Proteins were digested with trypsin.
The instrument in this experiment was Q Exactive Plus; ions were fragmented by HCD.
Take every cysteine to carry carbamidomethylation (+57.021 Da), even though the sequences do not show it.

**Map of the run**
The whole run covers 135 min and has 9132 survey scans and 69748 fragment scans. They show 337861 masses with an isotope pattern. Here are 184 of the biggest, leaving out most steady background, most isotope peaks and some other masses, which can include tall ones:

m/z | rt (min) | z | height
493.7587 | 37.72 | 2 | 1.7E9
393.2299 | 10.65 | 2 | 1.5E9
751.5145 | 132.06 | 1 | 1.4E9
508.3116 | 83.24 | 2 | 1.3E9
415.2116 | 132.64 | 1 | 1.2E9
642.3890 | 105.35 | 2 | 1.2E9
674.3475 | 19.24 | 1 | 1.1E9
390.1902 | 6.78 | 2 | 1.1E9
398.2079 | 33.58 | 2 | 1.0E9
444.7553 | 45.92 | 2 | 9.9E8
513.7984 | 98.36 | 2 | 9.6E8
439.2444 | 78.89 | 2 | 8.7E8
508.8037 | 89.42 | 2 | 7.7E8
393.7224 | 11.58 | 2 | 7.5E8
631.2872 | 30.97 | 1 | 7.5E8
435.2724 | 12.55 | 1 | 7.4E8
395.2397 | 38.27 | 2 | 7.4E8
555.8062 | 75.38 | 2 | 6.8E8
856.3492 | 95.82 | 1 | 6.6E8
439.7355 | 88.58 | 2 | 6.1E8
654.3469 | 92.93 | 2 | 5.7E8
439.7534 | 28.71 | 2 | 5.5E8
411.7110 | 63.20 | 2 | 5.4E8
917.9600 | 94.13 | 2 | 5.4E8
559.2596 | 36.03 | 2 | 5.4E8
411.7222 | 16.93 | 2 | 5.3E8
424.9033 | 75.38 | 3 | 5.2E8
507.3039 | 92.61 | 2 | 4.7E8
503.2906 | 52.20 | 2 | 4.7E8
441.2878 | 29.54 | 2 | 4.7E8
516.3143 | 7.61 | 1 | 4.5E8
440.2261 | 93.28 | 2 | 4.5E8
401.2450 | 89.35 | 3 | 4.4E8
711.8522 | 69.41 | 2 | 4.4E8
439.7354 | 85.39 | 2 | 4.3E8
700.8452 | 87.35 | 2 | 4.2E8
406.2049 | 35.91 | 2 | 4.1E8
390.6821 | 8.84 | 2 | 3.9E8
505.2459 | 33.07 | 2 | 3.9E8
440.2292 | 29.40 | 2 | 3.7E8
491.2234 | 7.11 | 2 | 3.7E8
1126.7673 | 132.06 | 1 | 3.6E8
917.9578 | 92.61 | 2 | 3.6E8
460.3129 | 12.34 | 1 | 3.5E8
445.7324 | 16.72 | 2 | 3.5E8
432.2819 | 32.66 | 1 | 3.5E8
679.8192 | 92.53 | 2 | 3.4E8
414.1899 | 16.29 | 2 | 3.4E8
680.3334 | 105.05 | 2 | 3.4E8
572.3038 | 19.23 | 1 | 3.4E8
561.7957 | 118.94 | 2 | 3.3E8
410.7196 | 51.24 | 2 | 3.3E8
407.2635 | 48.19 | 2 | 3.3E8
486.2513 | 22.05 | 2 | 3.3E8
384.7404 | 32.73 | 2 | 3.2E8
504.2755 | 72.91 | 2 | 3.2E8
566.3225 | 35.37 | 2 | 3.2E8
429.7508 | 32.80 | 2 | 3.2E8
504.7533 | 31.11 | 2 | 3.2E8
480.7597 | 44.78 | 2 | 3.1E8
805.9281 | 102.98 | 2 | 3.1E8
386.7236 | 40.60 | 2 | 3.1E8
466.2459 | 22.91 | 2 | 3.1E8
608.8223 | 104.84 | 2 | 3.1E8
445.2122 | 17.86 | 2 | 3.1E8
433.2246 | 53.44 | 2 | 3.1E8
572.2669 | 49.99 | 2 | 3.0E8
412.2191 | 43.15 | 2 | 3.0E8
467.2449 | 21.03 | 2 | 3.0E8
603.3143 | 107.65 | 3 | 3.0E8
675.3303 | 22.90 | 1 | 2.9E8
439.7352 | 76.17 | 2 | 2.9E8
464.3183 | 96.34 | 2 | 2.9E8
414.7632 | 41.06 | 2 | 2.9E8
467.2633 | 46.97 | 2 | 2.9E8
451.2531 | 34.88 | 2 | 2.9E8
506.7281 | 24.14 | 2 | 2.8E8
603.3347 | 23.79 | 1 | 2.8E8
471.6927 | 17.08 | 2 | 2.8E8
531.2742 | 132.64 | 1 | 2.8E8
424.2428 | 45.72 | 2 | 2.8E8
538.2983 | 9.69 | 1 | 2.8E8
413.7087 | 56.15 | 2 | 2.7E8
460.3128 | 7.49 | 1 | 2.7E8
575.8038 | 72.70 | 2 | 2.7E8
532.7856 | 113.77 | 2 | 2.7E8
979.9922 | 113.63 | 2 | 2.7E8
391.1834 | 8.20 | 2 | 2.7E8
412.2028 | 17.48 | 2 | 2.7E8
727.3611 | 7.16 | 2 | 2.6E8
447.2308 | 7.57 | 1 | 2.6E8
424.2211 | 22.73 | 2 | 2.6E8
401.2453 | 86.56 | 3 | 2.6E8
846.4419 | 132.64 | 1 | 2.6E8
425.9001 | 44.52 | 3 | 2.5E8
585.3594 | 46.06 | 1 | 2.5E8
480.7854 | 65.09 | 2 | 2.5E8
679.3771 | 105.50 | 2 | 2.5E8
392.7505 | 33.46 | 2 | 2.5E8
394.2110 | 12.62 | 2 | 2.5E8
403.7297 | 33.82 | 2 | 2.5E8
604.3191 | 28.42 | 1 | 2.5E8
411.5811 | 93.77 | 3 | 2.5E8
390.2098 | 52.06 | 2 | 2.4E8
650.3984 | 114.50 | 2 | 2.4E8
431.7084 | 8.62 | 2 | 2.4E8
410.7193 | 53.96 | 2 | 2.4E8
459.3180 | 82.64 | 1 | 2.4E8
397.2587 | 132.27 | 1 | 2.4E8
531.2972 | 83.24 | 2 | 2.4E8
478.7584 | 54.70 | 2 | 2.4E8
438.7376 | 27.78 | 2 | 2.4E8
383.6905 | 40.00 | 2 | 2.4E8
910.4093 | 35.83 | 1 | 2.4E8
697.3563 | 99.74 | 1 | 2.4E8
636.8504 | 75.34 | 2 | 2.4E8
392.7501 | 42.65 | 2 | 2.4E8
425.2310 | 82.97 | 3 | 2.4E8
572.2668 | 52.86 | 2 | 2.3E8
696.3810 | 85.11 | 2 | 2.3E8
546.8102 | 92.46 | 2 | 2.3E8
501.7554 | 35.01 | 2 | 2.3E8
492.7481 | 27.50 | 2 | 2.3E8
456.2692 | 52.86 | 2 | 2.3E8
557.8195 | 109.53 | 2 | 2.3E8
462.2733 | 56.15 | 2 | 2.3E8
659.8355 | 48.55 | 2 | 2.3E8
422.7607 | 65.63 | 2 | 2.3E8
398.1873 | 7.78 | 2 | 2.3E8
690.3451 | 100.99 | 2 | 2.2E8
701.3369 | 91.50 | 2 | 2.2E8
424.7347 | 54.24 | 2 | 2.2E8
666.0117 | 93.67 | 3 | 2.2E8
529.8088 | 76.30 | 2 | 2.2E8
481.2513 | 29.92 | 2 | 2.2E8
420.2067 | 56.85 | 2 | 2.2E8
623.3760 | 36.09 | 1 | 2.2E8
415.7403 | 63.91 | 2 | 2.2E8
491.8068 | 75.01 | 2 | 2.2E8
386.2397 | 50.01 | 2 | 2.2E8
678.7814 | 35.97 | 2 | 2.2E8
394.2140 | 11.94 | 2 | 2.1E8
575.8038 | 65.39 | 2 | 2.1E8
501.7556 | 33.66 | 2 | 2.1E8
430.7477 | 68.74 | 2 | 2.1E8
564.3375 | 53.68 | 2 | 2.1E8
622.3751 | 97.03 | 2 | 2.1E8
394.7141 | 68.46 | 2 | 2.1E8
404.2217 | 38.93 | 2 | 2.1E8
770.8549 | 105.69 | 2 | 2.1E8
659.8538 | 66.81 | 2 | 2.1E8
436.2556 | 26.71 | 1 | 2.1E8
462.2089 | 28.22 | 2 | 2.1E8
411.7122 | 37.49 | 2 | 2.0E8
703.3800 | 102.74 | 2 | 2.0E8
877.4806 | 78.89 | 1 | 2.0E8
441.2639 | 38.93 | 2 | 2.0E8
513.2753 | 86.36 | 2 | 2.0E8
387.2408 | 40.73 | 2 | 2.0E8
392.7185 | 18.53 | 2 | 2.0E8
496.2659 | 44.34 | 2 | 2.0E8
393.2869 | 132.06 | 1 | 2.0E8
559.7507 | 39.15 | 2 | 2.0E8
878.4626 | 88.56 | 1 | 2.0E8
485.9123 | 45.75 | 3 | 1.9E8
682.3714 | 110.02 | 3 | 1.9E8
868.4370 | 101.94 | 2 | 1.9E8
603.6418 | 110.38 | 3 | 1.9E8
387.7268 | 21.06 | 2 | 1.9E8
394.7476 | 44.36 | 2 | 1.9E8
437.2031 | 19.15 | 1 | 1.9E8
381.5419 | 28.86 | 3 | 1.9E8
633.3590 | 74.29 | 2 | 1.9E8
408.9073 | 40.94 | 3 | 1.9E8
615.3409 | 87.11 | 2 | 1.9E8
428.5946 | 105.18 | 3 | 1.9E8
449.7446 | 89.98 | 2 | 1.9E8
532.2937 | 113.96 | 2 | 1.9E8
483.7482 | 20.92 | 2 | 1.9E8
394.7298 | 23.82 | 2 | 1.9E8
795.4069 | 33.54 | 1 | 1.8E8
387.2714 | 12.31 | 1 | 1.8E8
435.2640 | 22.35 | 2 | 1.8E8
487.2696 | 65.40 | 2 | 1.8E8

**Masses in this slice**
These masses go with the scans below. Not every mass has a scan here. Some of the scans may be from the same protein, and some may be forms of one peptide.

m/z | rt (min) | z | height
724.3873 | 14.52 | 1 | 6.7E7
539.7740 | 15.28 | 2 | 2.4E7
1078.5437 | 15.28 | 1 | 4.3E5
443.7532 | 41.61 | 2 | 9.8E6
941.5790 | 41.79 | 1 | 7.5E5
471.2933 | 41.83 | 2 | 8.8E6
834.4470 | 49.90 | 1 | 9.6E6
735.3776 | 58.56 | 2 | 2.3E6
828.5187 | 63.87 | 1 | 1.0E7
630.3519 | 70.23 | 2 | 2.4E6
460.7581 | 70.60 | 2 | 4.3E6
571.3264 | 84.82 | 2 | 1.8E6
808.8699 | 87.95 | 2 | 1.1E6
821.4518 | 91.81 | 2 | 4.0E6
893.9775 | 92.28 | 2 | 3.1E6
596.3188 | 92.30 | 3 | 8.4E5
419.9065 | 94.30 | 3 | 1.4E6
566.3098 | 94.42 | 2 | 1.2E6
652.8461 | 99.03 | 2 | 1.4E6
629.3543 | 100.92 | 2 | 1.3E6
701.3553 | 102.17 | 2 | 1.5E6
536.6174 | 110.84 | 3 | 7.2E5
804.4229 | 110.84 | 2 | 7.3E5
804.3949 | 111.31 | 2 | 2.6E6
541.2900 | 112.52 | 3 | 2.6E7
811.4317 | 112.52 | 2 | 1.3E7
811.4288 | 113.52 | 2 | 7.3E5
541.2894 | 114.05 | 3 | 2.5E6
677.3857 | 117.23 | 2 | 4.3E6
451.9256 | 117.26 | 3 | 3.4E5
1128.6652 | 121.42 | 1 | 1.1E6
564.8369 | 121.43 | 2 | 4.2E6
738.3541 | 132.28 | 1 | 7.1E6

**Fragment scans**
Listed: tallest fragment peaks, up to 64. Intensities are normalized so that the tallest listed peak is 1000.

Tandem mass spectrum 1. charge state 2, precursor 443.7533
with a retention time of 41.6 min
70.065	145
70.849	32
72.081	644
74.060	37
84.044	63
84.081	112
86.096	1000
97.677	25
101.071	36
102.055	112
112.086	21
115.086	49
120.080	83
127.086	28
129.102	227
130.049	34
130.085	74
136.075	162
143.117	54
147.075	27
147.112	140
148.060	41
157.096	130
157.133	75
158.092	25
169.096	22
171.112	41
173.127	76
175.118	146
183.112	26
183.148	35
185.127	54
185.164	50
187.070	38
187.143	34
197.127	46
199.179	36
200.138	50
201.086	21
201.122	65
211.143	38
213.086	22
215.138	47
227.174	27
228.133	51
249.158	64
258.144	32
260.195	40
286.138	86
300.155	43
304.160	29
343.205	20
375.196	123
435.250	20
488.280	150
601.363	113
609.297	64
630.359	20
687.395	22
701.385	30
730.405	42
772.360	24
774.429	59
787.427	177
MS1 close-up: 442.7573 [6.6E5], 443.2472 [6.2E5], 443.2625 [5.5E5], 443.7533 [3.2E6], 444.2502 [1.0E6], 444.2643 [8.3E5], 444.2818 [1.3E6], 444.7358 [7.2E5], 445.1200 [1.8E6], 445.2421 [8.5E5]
Peak identities: 175.118 is y1 +R, 304.160 is y2 +E, 375.196 is y3 +A, 488.280 is y4 +I, 601.363 is y5 +L, 730.405 is y6 +E, 787.427 is y7 +G, 157.096 is b2 +VG, 286.138 is b3 +E, 158.092 is y1-NH3, 129.102 is a2, 258.144 is a3, 157.133 is internal IA-CO, 185.127 is internal IA, 187.070 is internal GE, 199.179 is internal LI-CO, 201.086 is internal AE, 227.174 is internal LI, 300.155 is internal GEL, 72.081 is immonium V, 84.044 is immonium E-H2O, 86.096 is immonium L/I, 102.055 is immonium E, 112.086 is immonium R-NH3
Leading candidate: VGELIAER (99%)

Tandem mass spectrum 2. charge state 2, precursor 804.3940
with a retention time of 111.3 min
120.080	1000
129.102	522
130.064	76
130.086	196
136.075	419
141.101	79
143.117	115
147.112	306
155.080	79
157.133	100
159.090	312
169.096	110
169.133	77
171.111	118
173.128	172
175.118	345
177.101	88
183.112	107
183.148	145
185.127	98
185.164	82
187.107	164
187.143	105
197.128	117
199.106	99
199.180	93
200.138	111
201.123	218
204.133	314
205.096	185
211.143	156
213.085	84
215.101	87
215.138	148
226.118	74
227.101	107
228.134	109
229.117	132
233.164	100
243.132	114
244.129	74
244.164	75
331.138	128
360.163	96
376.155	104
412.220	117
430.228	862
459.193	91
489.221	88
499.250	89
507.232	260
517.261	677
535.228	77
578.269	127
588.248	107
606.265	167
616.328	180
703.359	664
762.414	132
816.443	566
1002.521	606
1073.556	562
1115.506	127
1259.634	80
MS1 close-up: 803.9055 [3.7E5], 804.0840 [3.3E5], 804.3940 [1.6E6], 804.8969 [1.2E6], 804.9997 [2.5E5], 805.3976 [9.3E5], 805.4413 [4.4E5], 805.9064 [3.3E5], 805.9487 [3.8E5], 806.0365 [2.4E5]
Peak identities: 147.112 is y1 +K, 204.133 is y2 +G, 430.228 is y4 +PE, 517.261 is y5 +S, 616.328 is y6 +V, 703.359 is y7 +S, 816.443 is y8 +L, 1002.521 is y9 +W, 1073.556 is y10 +A, 1259.634 is y11 +W, 205.096 is b2 +FG, 535.228 is b5 +SGW, 606.265 is b6 +A, 129.102 is y1-H2O, 130.086 is y1-NH3, 187.107 is y2-NH3, 412.220 is y4-H2O, 499.250 is y5-H2O, 331.138 is b4-H2O, 588.248 is b6-H2O, 177.101 is a2, 507.232 is a5, 578.269 is a6, 173.128 is internal LS-CO, 183.112 is internal LS-H2O, 199.106 is internal PE-CO, 201.123 is internal LS, 227.101 is internal PE, 120.080 is immonium F, 159.090 is immonium W
Leading candidate: FGSGWAWLSVSPEGK (99%)

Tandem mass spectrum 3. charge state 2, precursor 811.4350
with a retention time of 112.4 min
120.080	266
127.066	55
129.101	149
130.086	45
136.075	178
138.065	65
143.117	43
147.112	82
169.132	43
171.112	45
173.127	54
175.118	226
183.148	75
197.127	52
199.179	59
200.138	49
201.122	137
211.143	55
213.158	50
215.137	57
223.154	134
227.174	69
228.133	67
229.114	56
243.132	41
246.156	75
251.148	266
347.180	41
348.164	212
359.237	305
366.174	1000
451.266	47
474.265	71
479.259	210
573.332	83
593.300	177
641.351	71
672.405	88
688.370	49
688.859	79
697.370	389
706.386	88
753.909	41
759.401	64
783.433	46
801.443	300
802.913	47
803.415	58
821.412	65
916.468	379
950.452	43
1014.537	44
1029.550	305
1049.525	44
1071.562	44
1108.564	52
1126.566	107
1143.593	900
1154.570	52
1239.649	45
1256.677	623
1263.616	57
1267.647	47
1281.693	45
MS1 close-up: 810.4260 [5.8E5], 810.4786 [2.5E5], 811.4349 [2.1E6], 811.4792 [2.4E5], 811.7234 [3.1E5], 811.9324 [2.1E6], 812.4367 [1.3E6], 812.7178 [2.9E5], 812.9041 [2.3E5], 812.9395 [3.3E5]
Peak identities: none
Leading candidate: no reliable match

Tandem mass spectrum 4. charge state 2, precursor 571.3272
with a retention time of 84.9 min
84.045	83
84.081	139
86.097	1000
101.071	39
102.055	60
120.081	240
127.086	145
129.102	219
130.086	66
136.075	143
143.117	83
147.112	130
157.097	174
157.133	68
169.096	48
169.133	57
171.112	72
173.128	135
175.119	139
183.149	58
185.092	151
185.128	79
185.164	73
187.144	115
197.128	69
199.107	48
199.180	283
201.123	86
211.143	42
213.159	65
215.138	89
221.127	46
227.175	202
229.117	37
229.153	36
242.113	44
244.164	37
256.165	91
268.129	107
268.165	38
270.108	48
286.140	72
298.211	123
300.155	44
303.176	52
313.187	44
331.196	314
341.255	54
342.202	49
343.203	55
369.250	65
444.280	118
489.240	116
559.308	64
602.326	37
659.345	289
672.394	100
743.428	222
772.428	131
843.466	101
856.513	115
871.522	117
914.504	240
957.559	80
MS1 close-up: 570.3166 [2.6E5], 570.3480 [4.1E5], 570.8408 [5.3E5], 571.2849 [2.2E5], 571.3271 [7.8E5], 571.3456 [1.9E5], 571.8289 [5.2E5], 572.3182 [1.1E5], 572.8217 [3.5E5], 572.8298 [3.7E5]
Peak identities: 147.112 is y1 +K, 331.196 is y3 +PS, 444.280 is y4 +L, 559.308 is y5 +D, 672.394 is y6 +I, 743.428 is y7 +A, 856.513 is y8 +L, 957.559 is y9 +T, 185.092 is b2 +SP, 286.140 is b3 +T, 129.102 is y1-H2O, 130.086 is y1-NH3, 313.187 is y3-H2O, 268.129 is b3-H2O, 157.097 is a2, 298.211 is internal LAI, 300.155 is internal AID, 342.202 is internal IDL, 84.081 is immonium K-NH3, 86.097 is immonium L/I
Leading candidate: SPTLAIDLPSK (99%)

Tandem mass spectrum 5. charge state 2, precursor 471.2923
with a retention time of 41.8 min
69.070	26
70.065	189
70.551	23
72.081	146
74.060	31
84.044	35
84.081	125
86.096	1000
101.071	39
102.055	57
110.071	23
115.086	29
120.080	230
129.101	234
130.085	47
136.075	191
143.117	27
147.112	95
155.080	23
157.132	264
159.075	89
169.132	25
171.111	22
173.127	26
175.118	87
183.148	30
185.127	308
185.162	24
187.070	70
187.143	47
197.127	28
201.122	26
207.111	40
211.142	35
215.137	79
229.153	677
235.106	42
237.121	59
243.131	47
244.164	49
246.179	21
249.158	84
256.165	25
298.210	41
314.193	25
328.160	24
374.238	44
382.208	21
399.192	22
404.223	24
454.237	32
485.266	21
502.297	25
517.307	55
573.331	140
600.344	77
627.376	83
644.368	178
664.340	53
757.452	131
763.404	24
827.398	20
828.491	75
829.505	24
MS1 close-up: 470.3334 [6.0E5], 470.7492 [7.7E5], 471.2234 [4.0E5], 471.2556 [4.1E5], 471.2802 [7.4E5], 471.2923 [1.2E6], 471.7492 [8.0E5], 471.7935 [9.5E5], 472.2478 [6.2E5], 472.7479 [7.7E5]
Peak identities: 147.112 is y1 +K, 246.179 is y2 +V, 374.238 is y3 +Q, 502.297 is y4 +Q, 573.331 is y5 +A, 644.368 is y6 +A, 757.452 is y7 +L, 828.491 is y8 +A, 185.127 is b2 +IA, 298.210 is b3 +L, 129.101 is y1-H2O, 130.085 is y1-NH3, 229.153 is y2-NH3, 485.266 is y4-NH3, 157.132 is a2, 256.165 is internal ALA, 328.160 is internal AQQ, 72.081 is immonium V, 84.044 is immonium Q-NH3, 84.081 is immonium K-NH3, 86.096 is immonium L/I, 101.071 is immonium Q
Leading candidate: IALAAQQVK (99%)

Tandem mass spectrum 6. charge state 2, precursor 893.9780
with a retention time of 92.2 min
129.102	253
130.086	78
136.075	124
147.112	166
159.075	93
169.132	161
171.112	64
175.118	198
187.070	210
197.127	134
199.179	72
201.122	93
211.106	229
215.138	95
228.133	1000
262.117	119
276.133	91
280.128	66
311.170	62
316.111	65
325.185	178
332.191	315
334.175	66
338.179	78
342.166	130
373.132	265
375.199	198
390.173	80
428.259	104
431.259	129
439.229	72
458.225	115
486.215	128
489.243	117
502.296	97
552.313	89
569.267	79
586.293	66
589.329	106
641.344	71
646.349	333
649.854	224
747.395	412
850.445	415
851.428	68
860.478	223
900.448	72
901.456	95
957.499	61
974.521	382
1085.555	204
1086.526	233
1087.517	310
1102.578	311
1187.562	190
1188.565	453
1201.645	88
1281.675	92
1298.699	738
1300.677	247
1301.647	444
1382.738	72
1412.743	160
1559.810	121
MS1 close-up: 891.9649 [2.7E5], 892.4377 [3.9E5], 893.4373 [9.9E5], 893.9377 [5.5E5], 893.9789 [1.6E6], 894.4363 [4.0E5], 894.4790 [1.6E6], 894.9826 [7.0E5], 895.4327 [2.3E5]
Peak identities: 147.112 is y1 +K, 332.191 is y3 +GQ, 431.259 is y4 +V, 502.296 is y5 +A, 589.329 is y6 +S, 646.349 is y7 +G, 747.395 is y8 +T, 860.478 is y9 +L, 974.521 is y10 +N, 1102.578 is y11 +Q, 1201.645 is y12 +V, 1298.699 is y13 +P, 649.854 is y13++, 1412.743 is y14 +N, 1559.810 is y15 +F, 228.133 is b2 +VQ, 375.199 is b3 +F, 489.243 is b4 +N, 586.293 is b5 +P, 129.102 is y1-H2O, 130.086 is y1-NH3, 957.499 is y10-NH3, 1085.555 is y11-NH3, 1281.675 is y13-NH3, 641.344 is y13-NH3++, 211.106 is b2-NH3, 569.267 is b5-NH3, 159.075 is internal TG, 169.132 is internal PV-CO, 171.112 is internal AV, 197.127 is internal PV, 215.138 is internal LT, 262.117 is internal FN, 276.133 is internal QF, 311.170 is internal NPV, 325.185 is internal PVQ, 390.173 is internal QFN, 439.229 is internal NPVQ, 552.313 is internal PVQNL
Leading candidate: VQFNPVQNLTGSAVGQK (99%)

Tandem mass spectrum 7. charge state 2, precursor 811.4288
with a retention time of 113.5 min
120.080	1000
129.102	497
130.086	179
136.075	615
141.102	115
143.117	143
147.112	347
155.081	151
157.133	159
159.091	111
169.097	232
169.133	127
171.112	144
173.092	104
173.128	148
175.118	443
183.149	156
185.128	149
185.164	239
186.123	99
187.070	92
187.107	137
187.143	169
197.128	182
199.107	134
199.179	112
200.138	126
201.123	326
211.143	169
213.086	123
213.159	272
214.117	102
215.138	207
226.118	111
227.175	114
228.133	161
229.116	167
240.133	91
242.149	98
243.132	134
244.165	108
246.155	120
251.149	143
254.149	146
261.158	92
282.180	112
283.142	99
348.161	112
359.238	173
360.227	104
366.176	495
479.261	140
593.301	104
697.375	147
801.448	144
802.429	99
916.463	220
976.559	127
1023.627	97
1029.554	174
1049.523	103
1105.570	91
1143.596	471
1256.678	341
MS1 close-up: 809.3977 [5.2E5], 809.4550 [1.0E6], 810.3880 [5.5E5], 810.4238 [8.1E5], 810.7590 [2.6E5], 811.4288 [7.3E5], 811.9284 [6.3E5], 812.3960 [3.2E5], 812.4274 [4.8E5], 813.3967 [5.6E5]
Peak identities: none
Leading candidate: no peptide assigned

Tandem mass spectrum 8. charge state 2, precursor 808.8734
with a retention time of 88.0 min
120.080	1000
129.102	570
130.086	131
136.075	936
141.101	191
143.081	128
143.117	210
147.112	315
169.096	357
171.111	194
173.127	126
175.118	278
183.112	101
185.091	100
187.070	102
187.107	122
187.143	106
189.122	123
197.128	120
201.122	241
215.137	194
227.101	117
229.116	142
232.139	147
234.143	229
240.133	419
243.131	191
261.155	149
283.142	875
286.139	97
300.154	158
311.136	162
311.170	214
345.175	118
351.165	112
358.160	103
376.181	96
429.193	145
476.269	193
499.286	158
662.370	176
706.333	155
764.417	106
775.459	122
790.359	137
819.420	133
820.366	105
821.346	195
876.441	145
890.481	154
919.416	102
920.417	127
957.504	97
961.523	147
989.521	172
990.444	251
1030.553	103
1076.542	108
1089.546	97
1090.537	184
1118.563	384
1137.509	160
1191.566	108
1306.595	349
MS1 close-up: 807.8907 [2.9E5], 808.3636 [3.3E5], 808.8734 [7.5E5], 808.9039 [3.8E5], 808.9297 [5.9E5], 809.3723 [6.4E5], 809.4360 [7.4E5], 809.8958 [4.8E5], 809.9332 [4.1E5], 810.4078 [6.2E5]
Peak identities: 147.112 is y1 +K, 234.143 is y2 +S, 476.269 is y4 +IQ[Deamidated], 662.370 is y6 +SV, 775.459 is y7 +L, 890.481 is y8 +D, 961.523 is y9 +A, 1076.542 is y10 +D, 1191.566 is y11 +D, 1306.595 is y12 +D, 311.136 is b2 +FY, 129.102 is y1-H2O, 130.086 is y1-NH3, 345.175 is y3-H2O, 283.142 is a2, 300.154 is internal ADL, 120.080 is immonium F, 136.075 is immonium Y
Leading candidate: FYDDDADLSVIQ[Deamidated]SK (98%)

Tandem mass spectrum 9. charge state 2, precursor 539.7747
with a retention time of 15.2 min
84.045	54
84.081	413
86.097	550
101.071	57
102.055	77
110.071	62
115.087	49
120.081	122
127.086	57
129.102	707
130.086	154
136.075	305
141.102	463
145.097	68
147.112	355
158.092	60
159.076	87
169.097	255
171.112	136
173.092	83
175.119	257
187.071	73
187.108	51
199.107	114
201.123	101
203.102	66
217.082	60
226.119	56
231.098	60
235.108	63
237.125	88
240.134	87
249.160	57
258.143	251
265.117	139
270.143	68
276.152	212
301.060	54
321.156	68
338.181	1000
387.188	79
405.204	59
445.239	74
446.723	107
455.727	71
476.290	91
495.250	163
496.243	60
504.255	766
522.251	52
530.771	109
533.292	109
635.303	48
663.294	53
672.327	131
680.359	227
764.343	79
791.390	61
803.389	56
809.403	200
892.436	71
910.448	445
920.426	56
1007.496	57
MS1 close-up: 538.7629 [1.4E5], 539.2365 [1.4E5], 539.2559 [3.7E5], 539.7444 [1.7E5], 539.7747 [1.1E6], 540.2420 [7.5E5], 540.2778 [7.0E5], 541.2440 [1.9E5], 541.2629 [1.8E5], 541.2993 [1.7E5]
Peak identities: 147.112 is y1 +K, 276.152 is y2 +E, 533.292 is y4 +KE, 680.359 is y5 +F, 809.403 is y6 +E, 910.448 is y7 +T, 455.727 is y7++, 1007.496 is y8 +P, 504.255 is y8++, 169.097 is b2 +AP, 270.143 is b3 +T, 803.389 is b7, 129.102 is y1-H2O, 130.086 is y1-NH3, 258.143 is y2-H2O, 387.188 is y3-H2O, 791.390 is y6-H2O, 892.436 is y7-H2O, 446.723 is y7-H2O++, 495.250 is y8-H2O++, 141.102 is a2, 530.771 is prec-H2O++, 171.112 is internal PT-CO, 199.107 is internal PT, 203.102 is internal TE-CO, 231.098 is internal TE, 84.045 is immonium E-H2O, 84.081 is immonium K-NH3, 102.055 is immonium E, 120.081 is immonium F
Leading candidate: APTEFKEEK (99%)

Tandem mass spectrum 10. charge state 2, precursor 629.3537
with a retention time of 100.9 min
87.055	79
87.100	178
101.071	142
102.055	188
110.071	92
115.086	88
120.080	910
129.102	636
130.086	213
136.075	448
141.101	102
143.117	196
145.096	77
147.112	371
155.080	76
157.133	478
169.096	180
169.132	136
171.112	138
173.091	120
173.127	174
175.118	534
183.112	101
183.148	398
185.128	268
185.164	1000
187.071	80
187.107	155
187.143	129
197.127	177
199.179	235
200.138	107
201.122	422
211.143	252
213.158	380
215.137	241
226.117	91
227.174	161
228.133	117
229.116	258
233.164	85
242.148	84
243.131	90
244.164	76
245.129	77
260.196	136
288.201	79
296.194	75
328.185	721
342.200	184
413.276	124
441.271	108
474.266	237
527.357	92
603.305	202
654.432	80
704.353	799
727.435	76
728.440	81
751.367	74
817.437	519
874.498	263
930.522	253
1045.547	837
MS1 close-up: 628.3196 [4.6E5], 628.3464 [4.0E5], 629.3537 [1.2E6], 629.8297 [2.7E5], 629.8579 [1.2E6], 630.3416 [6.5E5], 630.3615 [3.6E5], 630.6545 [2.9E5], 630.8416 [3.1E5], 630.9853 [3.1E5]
Peak identities: 175.118 is y1 +R, 474.266 is y4 +AVE, 603.305 is y5 +E, 704.353 is y6 +T, 817.437 is y7 +L, 930.522 is y8 +L, 1045.547 is y9 +D, 213.158 is b2 +LV, 328.185 is b3 +D, 441.271 is b4 +L, 185.164 is a2, 413.276 is a4, 342.200 is internal DLL, 102.055 is immonium E
Leading candidate: LVDLLTEAVER (99%)

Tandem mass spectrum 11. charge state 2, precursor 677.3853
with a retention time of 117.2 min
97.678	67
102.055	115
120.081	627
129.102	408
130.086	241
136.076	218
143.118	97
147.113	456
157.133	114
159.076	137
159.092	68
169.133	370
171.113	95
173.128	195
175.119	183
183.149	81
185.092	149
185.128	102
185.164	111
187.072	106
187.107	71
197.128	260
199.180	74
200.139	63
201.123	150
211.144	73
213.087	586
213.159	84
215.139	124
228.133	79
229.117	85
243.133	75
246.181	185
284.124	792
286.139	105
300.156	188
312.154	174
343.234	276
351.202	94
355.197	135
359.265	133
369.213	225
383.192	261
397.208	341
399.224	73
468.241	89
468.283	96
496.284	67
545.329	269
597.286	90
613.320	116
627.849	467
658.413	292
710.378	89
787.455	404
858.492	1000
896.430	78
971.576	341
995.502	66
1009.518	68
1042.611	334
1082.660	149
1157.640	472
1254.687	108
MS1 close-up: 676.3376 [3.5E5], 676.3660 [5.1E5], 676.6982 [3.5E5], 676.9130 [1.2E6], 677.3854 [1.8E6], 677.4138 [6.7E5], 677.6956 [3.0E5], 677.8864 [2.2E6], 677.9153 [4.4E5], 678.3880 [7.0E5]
Peak identities: 147.113 is y1 +K, 246.181 is y2 +V, 359.265 is y3 +L, 545.329 is y5 +GE, 658.413 is y6 +L, 787.455 is y7 +E, 858.492 is y8 +A, 971.576 is y9 +L, 1042.611 is y10 +A, 1157.640 is y11 +D, 1254.687 is y12 +P, 627.849 is y12++, 197.128 is b2 +VP, 312.154 is b3 +D, 383.192 is b4 +A, 995.502 is b10, 129.102 is y1-H2O, 130.086 is y1-NH3, 169.133 is a2, 355.197 is a4, 143.118 is internal LG-CO, 157.133 is internal AL-CO, 159.076 is internal DA-CO, 171.113 is internal LG, 185.092 is internal PD-CO, 185.128 is internal AL, 185.164 is internal LV-CO, 187.072 is internal DA, 213.087 is internal PD, 213.159 is internal LV, 215.139 is internal EL-CO, 243.133 is internal EL, 284.124 is internal PDA, 300.156 is internal DAL, 397.208 is internal PDAL, 399.224 is internal GELV, 597.286 is internal PDALAE, 102.055 is immonium E
Leading candidate: VPDALAELGELVK (99%)

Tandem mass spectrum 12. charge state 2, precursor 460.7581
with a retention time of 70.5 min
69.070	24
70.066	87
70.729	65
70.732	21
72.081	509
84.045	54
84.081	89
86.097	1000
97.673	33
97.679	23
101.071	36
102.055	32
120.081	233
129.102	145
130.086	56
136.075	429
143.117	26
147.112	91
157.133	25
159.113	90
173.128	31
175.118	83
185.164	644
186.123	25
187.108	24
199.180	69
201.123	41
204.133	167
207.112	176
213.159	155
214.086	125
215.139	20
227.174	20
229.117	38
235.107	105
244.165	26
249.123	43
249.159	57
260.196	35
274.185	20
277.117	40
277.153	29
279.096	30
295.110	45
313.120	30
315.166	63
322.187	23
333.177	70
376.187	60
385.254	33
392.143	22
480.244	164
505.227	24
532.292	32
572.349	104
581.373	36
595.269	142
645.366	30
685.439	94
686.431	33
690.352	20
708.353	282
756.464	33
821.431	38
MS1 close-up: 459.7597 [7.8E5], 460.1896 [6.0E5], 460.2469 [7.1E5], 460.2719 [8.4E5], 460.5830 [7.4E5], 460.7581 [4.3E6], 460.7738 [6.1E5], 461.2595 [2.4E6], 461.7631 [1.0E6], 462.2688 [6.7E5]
Peak identities: 147.112 is y1 +K, 204.133 is y2 +G, 333.177 is y3 +E, 480.244 is y4 +F, 595.269 is y5 +D, 708.353 is y6 +I, 821.431 is y7 +I, 213.159 is b2 +VI, 129.102 is y1-H2O, 130.086 is y1-NH3, 186.123 is y2-H2O, 187.108 is y2-NH3, 315.166 is y3-H2O, 185.164 is a2, 199.180 is internal II-CO, 201.123 is internal ID-CO, 227.174 is internal II, 229.117 is internal ID, 249.123 is internal FE-CO, 277.117 is internal FE, 376.187 is internal IDF, 392.143 is internal DFE, 505.227 is internal IDFE, 72.081 is immonium V, 84.045 is immonium E-H2O, 84.081 is immonium K-NH3, 86.097 is immonium L/I, 102.055 is immonium E, 120.081 is immonium F
Leading candidate: VIIDFEGK (99%)

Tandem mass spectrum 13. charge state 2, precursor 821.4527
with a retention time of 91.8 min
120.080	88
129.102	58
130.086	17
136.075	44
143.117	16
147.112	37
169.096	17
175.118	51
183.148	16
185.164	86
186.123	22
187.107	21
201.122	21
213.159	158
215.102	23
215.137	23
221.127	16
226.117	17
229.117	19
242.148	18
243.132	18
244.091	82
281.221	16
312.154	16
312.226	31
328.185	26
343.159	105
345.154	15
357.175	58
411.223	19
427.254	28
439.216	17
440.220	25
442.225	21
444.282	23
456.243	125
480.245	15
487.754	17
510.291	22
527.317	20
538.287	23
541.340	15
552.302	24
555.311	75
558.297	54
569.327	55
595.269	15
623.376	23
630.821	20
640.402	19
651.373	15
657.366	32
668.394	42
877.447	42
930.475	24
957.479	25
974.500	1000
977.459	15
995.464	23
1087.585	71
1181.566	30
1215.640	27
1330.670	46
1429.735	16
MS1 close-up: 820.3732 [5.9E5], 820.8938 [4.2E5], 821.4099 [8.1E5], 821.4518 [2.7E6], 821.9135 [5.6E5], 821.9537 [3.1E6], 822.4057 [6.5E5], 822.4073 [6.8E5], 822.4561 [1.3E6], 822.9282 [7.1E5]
Peak identities: 175.118 is y1 +R, 558.297 is y5, 657.366 is y6 +V, 877.447 is y8 +GY, 974.500 is y9 +P, 487.754 is y9++, 1087.585 is y10 +I, 1215.640 is y11 +Q, 1330.670 is y12 +D, 1429.735 is y13 +V, 213.159 is b2 +VL, 312.226 is b3 +V, 427.254 is b4 +D, 555.311 is b5 +Q, 668.394 is b6 +I, 440.220 is y4-NH3, 957.479 is y9-NH3, 538.287 is b5-NH3, 651.373 is b6-NH3, 185.164 is a2, 527.317 is a5, 640.402 is a6, 187.107 is internal VD-CO, 201.122 is internal VT, 215.102 is internal VD, 226.117 is internal PQ, 242.148 is internal QI, 244.091 is internal DQ, 328.185 is internal LVD, 343.159 is internal VDQ, 357.175 is internal DQI, 456.243 is internal LVDQ, 136.075 is immonium Y
Leading candidate: VLVDQIPGYVTPQGR (99%)

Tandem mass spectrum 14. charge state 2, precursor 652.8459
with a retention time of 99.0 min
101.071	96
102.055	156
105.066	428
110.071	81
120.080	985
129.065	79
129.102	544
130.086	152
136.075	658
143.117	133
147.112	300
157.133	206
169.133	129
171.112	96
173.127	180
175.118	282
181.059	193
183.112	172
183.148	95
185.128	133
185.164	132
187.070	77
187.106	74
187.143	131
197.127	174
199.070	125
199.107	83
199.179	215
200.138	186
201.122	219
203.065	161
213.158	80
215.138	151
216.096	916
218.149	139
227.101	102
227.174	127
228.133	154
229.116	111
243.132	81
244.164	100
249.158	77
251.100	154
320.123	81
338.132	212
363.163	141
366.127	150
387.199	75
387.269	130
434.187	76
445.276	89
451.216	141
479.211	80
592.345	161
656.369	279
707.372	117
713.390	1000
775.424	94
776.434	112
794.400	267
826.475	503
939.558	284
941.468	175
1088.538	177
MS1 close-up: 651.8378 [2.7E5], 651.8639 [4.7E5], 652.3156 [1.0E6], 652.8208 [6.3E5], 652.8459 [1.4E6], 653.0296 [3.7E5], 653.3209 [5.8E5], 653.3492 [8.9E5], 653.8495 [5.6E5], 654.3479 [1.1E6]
Peak identities: 175.118 is y1 +R, 387.269 is y3 +VL, 656.369 is y6 +PGD, 713.390 is y7 +G, 826.475 is y8 +L, 939.558 is y9 +L, 203.065 is b2 +SD, 366.127 is b3 +Y, 479.211 is b4 +L, 338.132 is a3, 451.216 is a4, 136.075 is immonium Y
Leading candidate: SDYLLGPGDVLR (99%)

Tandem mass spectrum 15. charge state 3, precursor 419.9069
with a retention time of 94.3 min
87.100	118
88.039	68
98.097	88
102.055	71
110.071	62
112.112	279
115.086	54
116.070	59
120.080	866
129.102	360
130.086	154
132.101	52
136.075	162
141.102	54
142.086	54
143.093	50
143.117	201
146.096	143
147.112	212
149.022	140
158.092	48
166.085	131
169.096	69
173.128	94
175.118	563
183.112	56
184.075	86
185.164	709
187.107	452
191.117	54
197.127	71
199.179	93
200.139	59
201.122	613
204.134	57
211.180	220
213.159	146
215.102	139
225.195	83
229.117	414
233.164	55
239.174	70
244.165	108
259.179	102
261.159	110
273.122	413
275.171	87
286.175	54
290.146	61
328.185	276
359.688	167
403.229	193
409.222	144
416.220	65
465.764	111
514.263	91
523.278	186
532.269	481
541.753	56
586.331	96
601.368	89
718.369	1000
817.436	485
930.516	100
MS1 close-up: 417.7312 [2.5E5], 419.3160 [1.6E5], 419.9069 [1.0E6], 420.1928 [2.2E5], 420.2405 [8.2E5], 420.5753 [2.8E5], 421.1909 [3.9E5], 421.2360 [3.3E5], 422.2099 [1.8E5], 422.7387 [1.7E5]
The same neutral mass as scan 10, at another charge, but 7 min earlier. Shared peaks include scan 10's b2, b3, y1, y7 and y8.
Peak identities: 175.118 is y1 +R, 403.229 is y3 +VE, 817.436 is y7, 409.222 is y7++, 930.516 is y8 +L, 465.764 is y8++, 523.278 is y9++ +D, 213.159 is b2 +LV, 328.185 is b3 +D, 158.092 is y1-NH3, 185.164 is a2, 88.039 is immonium D, 102.055 is immonium E
Leading candidate: LVDLLTEAVER (80%) / LVDLLTAEVER (15%)
These differ by one swap of neighbours.

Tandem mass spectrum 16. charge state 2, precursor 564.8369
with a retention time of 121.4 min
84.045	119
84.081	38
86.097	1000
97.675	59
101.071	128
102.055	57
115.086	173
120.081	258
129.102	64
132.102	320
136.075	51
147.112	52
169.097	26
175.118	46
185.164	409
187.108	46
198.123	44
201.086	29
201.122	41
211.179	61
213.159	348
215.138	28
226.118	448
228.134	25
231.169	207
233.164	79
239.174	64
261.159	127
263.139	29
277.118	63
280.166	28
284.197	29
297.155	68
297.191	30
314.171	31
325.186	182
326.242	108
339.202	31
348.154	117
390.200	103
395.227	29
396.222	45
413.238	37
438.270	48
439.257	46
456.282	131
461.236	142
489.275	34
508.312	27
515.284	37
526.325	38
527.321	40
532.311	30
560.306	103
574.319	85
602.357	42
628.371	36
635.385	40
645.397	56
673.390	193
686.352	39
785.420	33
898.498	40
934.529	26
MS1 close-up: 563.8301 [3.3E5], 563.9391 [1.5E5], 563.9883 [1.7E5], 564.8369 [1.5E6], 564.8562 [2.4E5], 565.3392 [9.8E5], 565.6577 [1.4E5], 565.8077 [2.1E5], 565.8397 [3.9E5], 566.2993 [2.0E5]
Peak identities: 132.102 is y1 +I, 231.169 is y2 +V, 456.282 is y4 +PQ, 527.321 is y5 +A, 213.159 is b2 +LV, 326.242 is b3 +L, 602.357 is b5 +FE, 673.390 is b6 +A, 898.498 is b8 +PQ, 438.270 is y4-H2O, 439.257 is y4-NH3, 785.420 is y7-H2O, 185.164 is a2, 645.397 is a6, 169.097 is internal AP, 198.123 is internal PQ-CO, 201.086 is internal EA, 226.118 is internal PQ, 228.134 is internal QV, 233.164 is internal LF-CO, 261.159 is internal LF, 277.118 is internal FE, 297.155 is internal APQ, 325.186 is internal PQV, 348.154 is internal FEA, 390.200 is internal LFE, 396.222 is internal APQV, 461.236 is internal LFEA, 84.045 is immonium E-H2O, 86.097 is immonium L/I, 101.071 is immonium Q, 102.055 is immonium E, 120.081 is immonium F
Leading candidate: LVLFEAPQVI (99%)

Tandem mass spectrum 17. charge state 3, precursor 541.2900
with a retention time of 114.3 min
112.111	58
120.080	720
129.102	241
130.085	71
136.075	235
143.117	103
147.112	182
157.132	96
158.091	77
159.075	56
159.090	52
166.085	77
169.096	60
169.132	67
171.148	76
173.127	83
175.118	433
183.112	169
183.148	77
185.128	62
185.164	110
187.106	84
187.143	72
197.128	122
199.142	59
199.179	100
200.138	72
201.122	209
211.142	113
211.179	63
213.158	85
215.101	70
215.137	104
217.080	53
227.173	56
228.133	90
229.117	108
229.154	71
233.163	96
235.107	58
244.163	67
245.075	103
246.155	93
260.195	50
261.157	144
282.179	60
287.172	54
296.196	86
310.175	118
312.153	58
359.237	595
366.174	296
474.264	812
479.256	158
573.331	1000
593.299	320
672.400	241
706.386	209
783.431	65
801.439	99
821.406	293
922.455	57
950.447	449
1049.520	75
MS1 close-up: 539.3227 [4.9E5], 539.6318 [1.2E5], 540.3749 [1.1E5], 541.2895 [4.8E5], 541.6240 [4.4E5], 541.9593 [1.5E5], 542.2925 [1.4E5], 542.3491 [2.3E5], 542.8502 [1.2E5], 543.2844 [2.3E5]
Peak identities: none
Leading candidate: unidentified

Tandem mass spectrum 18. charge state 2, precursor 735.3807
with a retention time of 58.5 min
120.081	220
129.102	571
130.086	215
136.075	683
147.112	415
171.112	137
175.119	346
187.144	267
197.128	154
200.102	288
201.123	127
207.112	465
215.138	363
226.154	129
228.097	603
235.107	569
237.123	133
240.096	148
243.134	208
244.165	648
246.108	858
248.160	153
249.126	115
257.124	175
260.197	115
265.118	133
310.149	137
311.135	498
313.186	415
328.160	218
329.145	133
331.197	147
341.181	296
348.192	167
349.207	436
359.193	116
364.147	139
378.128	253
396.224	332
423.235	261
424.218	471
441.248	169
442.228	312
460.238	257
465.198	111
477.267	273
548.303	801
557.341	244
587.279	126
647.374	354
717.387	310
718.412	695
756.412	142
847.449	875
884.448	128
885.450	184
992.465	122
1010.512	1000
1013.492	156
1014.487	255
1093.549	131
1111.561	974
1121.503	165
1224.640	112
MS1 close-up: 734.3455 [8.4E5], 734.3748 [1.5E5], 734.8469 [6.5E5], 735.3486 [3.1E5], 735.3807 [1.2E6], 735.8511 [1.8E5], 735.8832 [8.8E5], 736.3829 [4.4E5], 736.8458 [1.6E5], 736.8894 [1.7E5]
Peak identities: 147.112 is y1 +K, 248.160 is y2 +T, 349.207 is y3 +T, 477.267 is y4 +Q, 548.303 is y5 +A, 647.374 is y6 +V, 718.412 is y7 +A, 847.449 is y8 +E, 1010.512 is y9 +Y, 1111.561 is y10 +T, 1224.640 is y11 +L, 246.108 is b3 +SGT, 359.193 is b4 +L, 460.238 is b5 +T, 129.102 is y1-H2O, 130.086 is y1-NH3, 331.197 is y3-H2O, 1093.549 is y10-H2O, 228.097 is b3-H2O, 341.181 is b4-H2O, 442.228 is b5-H2O, 171.112 is internal AV, 187.144 is internal TL-CO, 197.128 is internal TL-H2O, 200.102 is internal AQ, 215.138 is internal TL, 237.123 is internal TY-CO, 265.118 is internal TY, 364.147 is internal YEA, 465.198 is internal TYEA, 136.075 is immonium Y
Leading candidate: SGTLTYEAVAQTTK (99%)

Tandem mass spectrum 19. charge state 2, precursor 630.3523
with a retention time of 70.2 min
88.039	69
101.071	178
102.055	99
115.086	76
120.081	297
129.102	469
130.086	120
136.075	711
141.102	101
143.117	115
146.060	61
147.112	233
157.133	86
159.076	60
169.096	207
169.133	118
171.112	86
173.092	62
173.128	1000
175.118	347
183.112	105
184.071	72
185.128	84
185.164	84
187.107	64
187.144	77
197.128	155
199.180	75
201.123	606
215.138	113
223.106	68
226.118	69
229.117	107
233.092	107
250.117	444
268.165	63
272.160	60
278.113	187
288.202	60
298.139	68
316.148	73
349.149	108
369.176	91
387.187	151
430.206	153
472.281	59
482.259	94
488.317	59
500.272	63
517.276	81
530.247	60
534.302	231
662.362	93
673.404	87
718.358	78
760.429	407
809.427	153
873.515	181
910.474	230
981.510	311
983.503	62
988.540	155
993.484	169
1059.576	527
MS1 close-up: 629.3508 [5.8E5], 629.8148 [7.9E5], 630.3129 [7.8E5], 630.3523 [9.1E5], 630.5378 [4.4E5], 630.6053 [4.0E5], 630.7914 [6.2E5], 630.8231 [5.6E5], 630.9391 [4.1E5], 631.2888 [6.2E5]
Peak identities: 175.118 is y1 +R, 288.202 is y2 +L, 488.317 is y4 +TV, 673.404 is y6 +NA, 760.429 is y7 +S, 873.515 is y8 +I, 988.540 is y9 +D, 1059.576 is y10 +A, 201.123 is b2 +TV, 272.160 is b3 +A, 387.187 is b4 +D, 500.272 is b5 +I, 183.112 is b2-H2O, 369.176 is b4-H2O, 482.259 is b5-H2O, 173.128 is a2, 298.139 is internal DIS-H2O, 316.148 is internal DIS, 88.039 is immonium D
Leading candidate: TVADISNATVLR (99%)

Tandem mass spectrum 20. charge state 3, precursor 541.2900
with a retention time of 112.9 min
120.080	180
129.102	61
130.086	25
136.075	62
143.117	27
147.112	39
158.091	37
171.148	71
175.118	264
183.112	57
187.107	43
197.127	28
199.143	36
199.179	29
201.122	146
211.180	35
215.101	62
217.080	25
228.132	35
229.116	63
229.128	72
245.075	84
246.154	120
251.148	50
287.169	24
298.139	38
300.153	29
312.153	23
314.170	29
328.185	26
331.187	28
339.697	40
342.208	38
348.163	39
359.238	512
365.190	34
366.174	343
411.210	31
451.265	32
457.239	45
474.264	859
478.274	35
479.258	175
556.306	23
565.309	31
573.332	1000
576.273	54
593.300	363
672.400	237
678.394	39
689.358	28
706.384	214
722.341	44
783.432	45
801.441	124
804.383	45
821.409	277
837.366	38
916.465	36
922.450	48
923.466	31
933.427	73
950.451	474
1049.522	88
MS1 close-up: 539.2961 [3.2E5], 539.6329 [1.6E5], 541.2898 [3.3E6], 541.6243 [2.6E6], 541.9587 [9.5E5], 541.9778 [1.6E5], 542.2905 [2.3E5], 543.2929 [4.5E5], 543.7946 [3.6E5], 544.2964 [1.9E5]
Peak identities: none
Leading candidate: not identified

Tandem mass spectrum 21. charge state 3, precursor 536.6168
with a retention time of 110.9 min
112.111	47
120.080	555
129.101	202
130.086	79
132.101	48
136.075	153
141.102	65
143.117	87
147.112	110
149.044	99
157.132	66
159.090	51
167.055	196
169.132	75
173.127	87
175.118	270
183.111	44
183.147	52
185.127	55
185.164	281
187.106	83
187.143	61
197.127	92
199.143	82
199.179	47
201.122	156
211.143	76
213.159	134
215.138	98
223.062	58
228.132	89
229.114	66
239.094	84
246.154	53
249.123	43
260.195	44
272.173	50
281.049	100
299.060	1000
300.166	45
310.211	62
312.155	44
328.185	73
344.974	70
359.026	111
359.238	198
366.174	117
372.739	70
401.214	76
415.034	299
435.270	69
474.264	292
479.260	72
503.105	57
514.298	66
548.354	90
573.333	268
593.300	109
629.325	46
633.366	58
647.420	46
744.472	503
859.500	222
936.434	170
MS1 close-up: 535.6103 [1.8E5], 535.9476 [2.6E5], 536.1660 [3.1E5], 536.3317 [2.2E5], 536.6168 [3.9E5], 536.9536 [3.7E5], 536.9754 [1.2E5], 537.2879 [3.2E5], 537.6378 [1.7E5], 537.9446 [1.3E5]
Peak identities: 175.118 is y1 +R, 246.154 is y2 +A, 359.238 is y3 +I, 474.264 is y4 +D, 573.333 is y5 +V, 229.114 is b2 +DI, 366.174 is b3 +H, 479.260 is b4 +L, 593.300 is b5 +N, 936.434 is b8 +LDD, 201.122 is a2, 328.185 is internal VDI
Leading candidate: DIHLNLDDVVDIAR (99%)

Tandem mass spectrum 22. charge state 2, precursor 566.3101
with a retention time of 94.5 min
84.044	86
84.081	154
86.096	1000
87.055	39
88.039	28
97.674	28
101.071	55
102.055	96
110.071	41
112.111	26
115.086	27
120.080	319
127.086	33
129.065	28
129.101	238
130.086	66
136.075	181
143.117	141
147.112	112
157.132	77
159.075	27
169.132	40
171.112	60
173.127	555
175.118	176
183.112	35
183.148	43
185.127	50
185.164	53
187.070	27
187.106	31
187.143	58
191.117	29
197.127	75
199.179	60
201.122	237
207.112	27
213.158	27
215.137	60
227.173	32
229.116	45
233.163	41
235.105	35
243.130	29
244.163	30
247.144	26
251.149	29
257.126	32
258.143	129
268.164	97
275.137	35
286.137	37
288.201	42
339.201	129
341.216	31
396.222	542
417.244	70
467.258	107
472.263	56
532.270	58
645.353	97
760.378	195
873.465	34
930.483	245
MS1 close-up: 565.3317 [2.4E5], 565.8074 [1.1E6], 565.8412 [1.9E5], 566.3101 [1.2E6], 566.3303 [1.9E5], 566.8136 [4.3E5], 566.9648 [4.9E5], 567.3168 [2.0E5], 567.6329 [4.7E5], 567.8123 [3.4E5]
Peak identities: 175.118 is y1 +R, 417.244 is y3 +LE, 532.270 is y4 +D, 645.353 is y5 +I, 760.378 is y6 +D, 873.465 is y7 +I, 930.483 is y8 +G, 201.122 is b2 +SL, 258.143 is b3 +G, 183.112 is b2-H2O, 173.127 is a2, 143.117 is internal LG-CO, 171.112 is internal LG, 215.137 is internal LE-CO, 229.116 is internal ID, 243.130 is internal LE, 286.137 is internal GID, 84.044 is immonium E-H2O, 86.096 is immonium L/I, 88.039 is immonium D, 102.055 is immonium E
Leading candidate: SLGIDIDLER picked at isotope +1 (98%)

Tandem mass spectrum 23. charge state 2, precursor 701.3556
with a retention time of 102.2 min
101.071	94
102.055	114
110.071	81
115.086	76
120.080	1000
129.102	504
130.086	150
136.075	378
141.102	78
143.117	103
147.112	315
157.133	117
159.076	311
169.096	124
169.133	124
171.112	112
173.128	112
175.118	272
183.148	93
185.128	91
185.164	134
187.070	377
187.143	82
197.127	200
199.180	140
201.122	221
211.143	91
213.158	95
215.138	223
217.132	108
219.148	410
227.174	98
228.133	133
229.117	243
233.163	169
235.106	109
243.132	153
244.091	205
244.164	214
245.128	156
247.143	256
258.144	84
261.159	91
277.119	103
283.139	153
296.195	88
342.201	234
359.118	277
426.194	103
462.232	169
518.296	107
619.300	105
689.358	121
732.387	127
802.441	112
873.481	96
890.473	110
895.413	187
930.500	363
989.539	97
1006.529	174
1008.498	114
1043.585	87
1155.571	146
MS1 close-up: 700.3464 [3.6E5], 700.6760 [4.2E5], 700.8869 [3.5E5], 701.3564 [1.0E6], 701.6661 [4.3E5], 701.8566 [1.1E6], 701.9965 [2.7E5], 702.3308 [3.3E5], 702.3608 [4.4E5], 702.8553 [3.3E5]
Peak identities: 147.112 is y1 +K, 462.232 is y3 +WE, 689.358 is y5 +NL, 802.441 is y6 +I, 873.481 is y7 +A, 930.500 is y8 +G, 1043.585 is y9 +L, 187.070 is b2 +DA, 244.091 is b3 +G, 359.118 is b4 +D, 129.102 is y1-H2O, 130.086 is y1-NH3, 258.144 is y2-H2O, 159.076 is a2, 102.055 is immonium E
Leading candidate: DAGDLGAINLWEK (99%)

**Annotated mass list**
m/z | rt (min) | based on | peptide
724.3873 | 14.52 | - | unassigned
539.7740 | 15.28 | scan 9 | APTEFKEEK
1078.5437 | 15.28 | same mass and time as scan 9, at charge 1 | APTEFKEEK
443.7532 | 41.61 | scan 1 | VGELIAER
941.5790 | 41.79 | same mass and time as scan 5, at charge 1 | IALAAQQVK
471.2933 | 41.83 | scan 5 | IALAAQQVK
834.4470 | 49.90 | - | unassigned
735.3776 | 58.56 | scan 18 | SGTLTYEAVAQTTK
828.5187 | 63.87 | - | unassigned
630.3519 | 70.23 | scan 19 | TVADISNATVLR
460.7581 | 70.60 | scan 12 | VIIDFEGK
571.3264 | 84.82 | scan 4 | SPTLAIDLPSK
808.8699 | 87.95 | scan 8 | FYDDDADLSVIQ[Deamidated]SK
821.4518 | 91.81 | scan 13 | VLVDQIPGYVTPQGR
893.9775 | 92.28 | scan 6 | VQFNPVQNLTGSAVGQK
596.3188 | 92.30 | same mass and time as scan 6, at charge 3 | VQFNPVQNLTGSAVGQK
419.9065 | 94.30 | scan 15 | LVDLLTEAVER (uncertain)
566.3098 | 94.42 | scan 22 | SLGIDIDLER picked at isotope +1
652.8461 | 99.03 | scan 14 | SDYLLGPGDVLR
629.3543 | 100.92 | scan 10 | LVDLLTEAVER
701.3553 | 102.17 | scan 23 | DAGDLGAINLWEK
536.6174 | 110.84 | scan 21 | DIHLNLDDVVDIAR
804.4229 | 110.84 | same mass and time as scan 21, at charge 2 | DIHLNLDDVVDIAR
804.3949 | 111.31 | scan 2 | FGSGWAWLSVSPEGK
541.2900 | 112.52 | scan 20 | unassigned
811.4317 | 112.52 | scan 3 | unassigned
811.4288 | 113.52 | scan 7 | unassigned
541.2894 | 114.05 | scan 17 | unassigned
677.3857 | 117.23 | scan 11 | VPDALAELGELVK
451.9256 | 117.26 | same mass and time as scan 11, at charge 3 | VPDALAELGELVK
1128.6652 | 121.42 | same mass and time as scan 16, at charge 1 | LVLFEAPQVI
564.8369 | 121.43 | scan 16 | LVLFEAPQVI
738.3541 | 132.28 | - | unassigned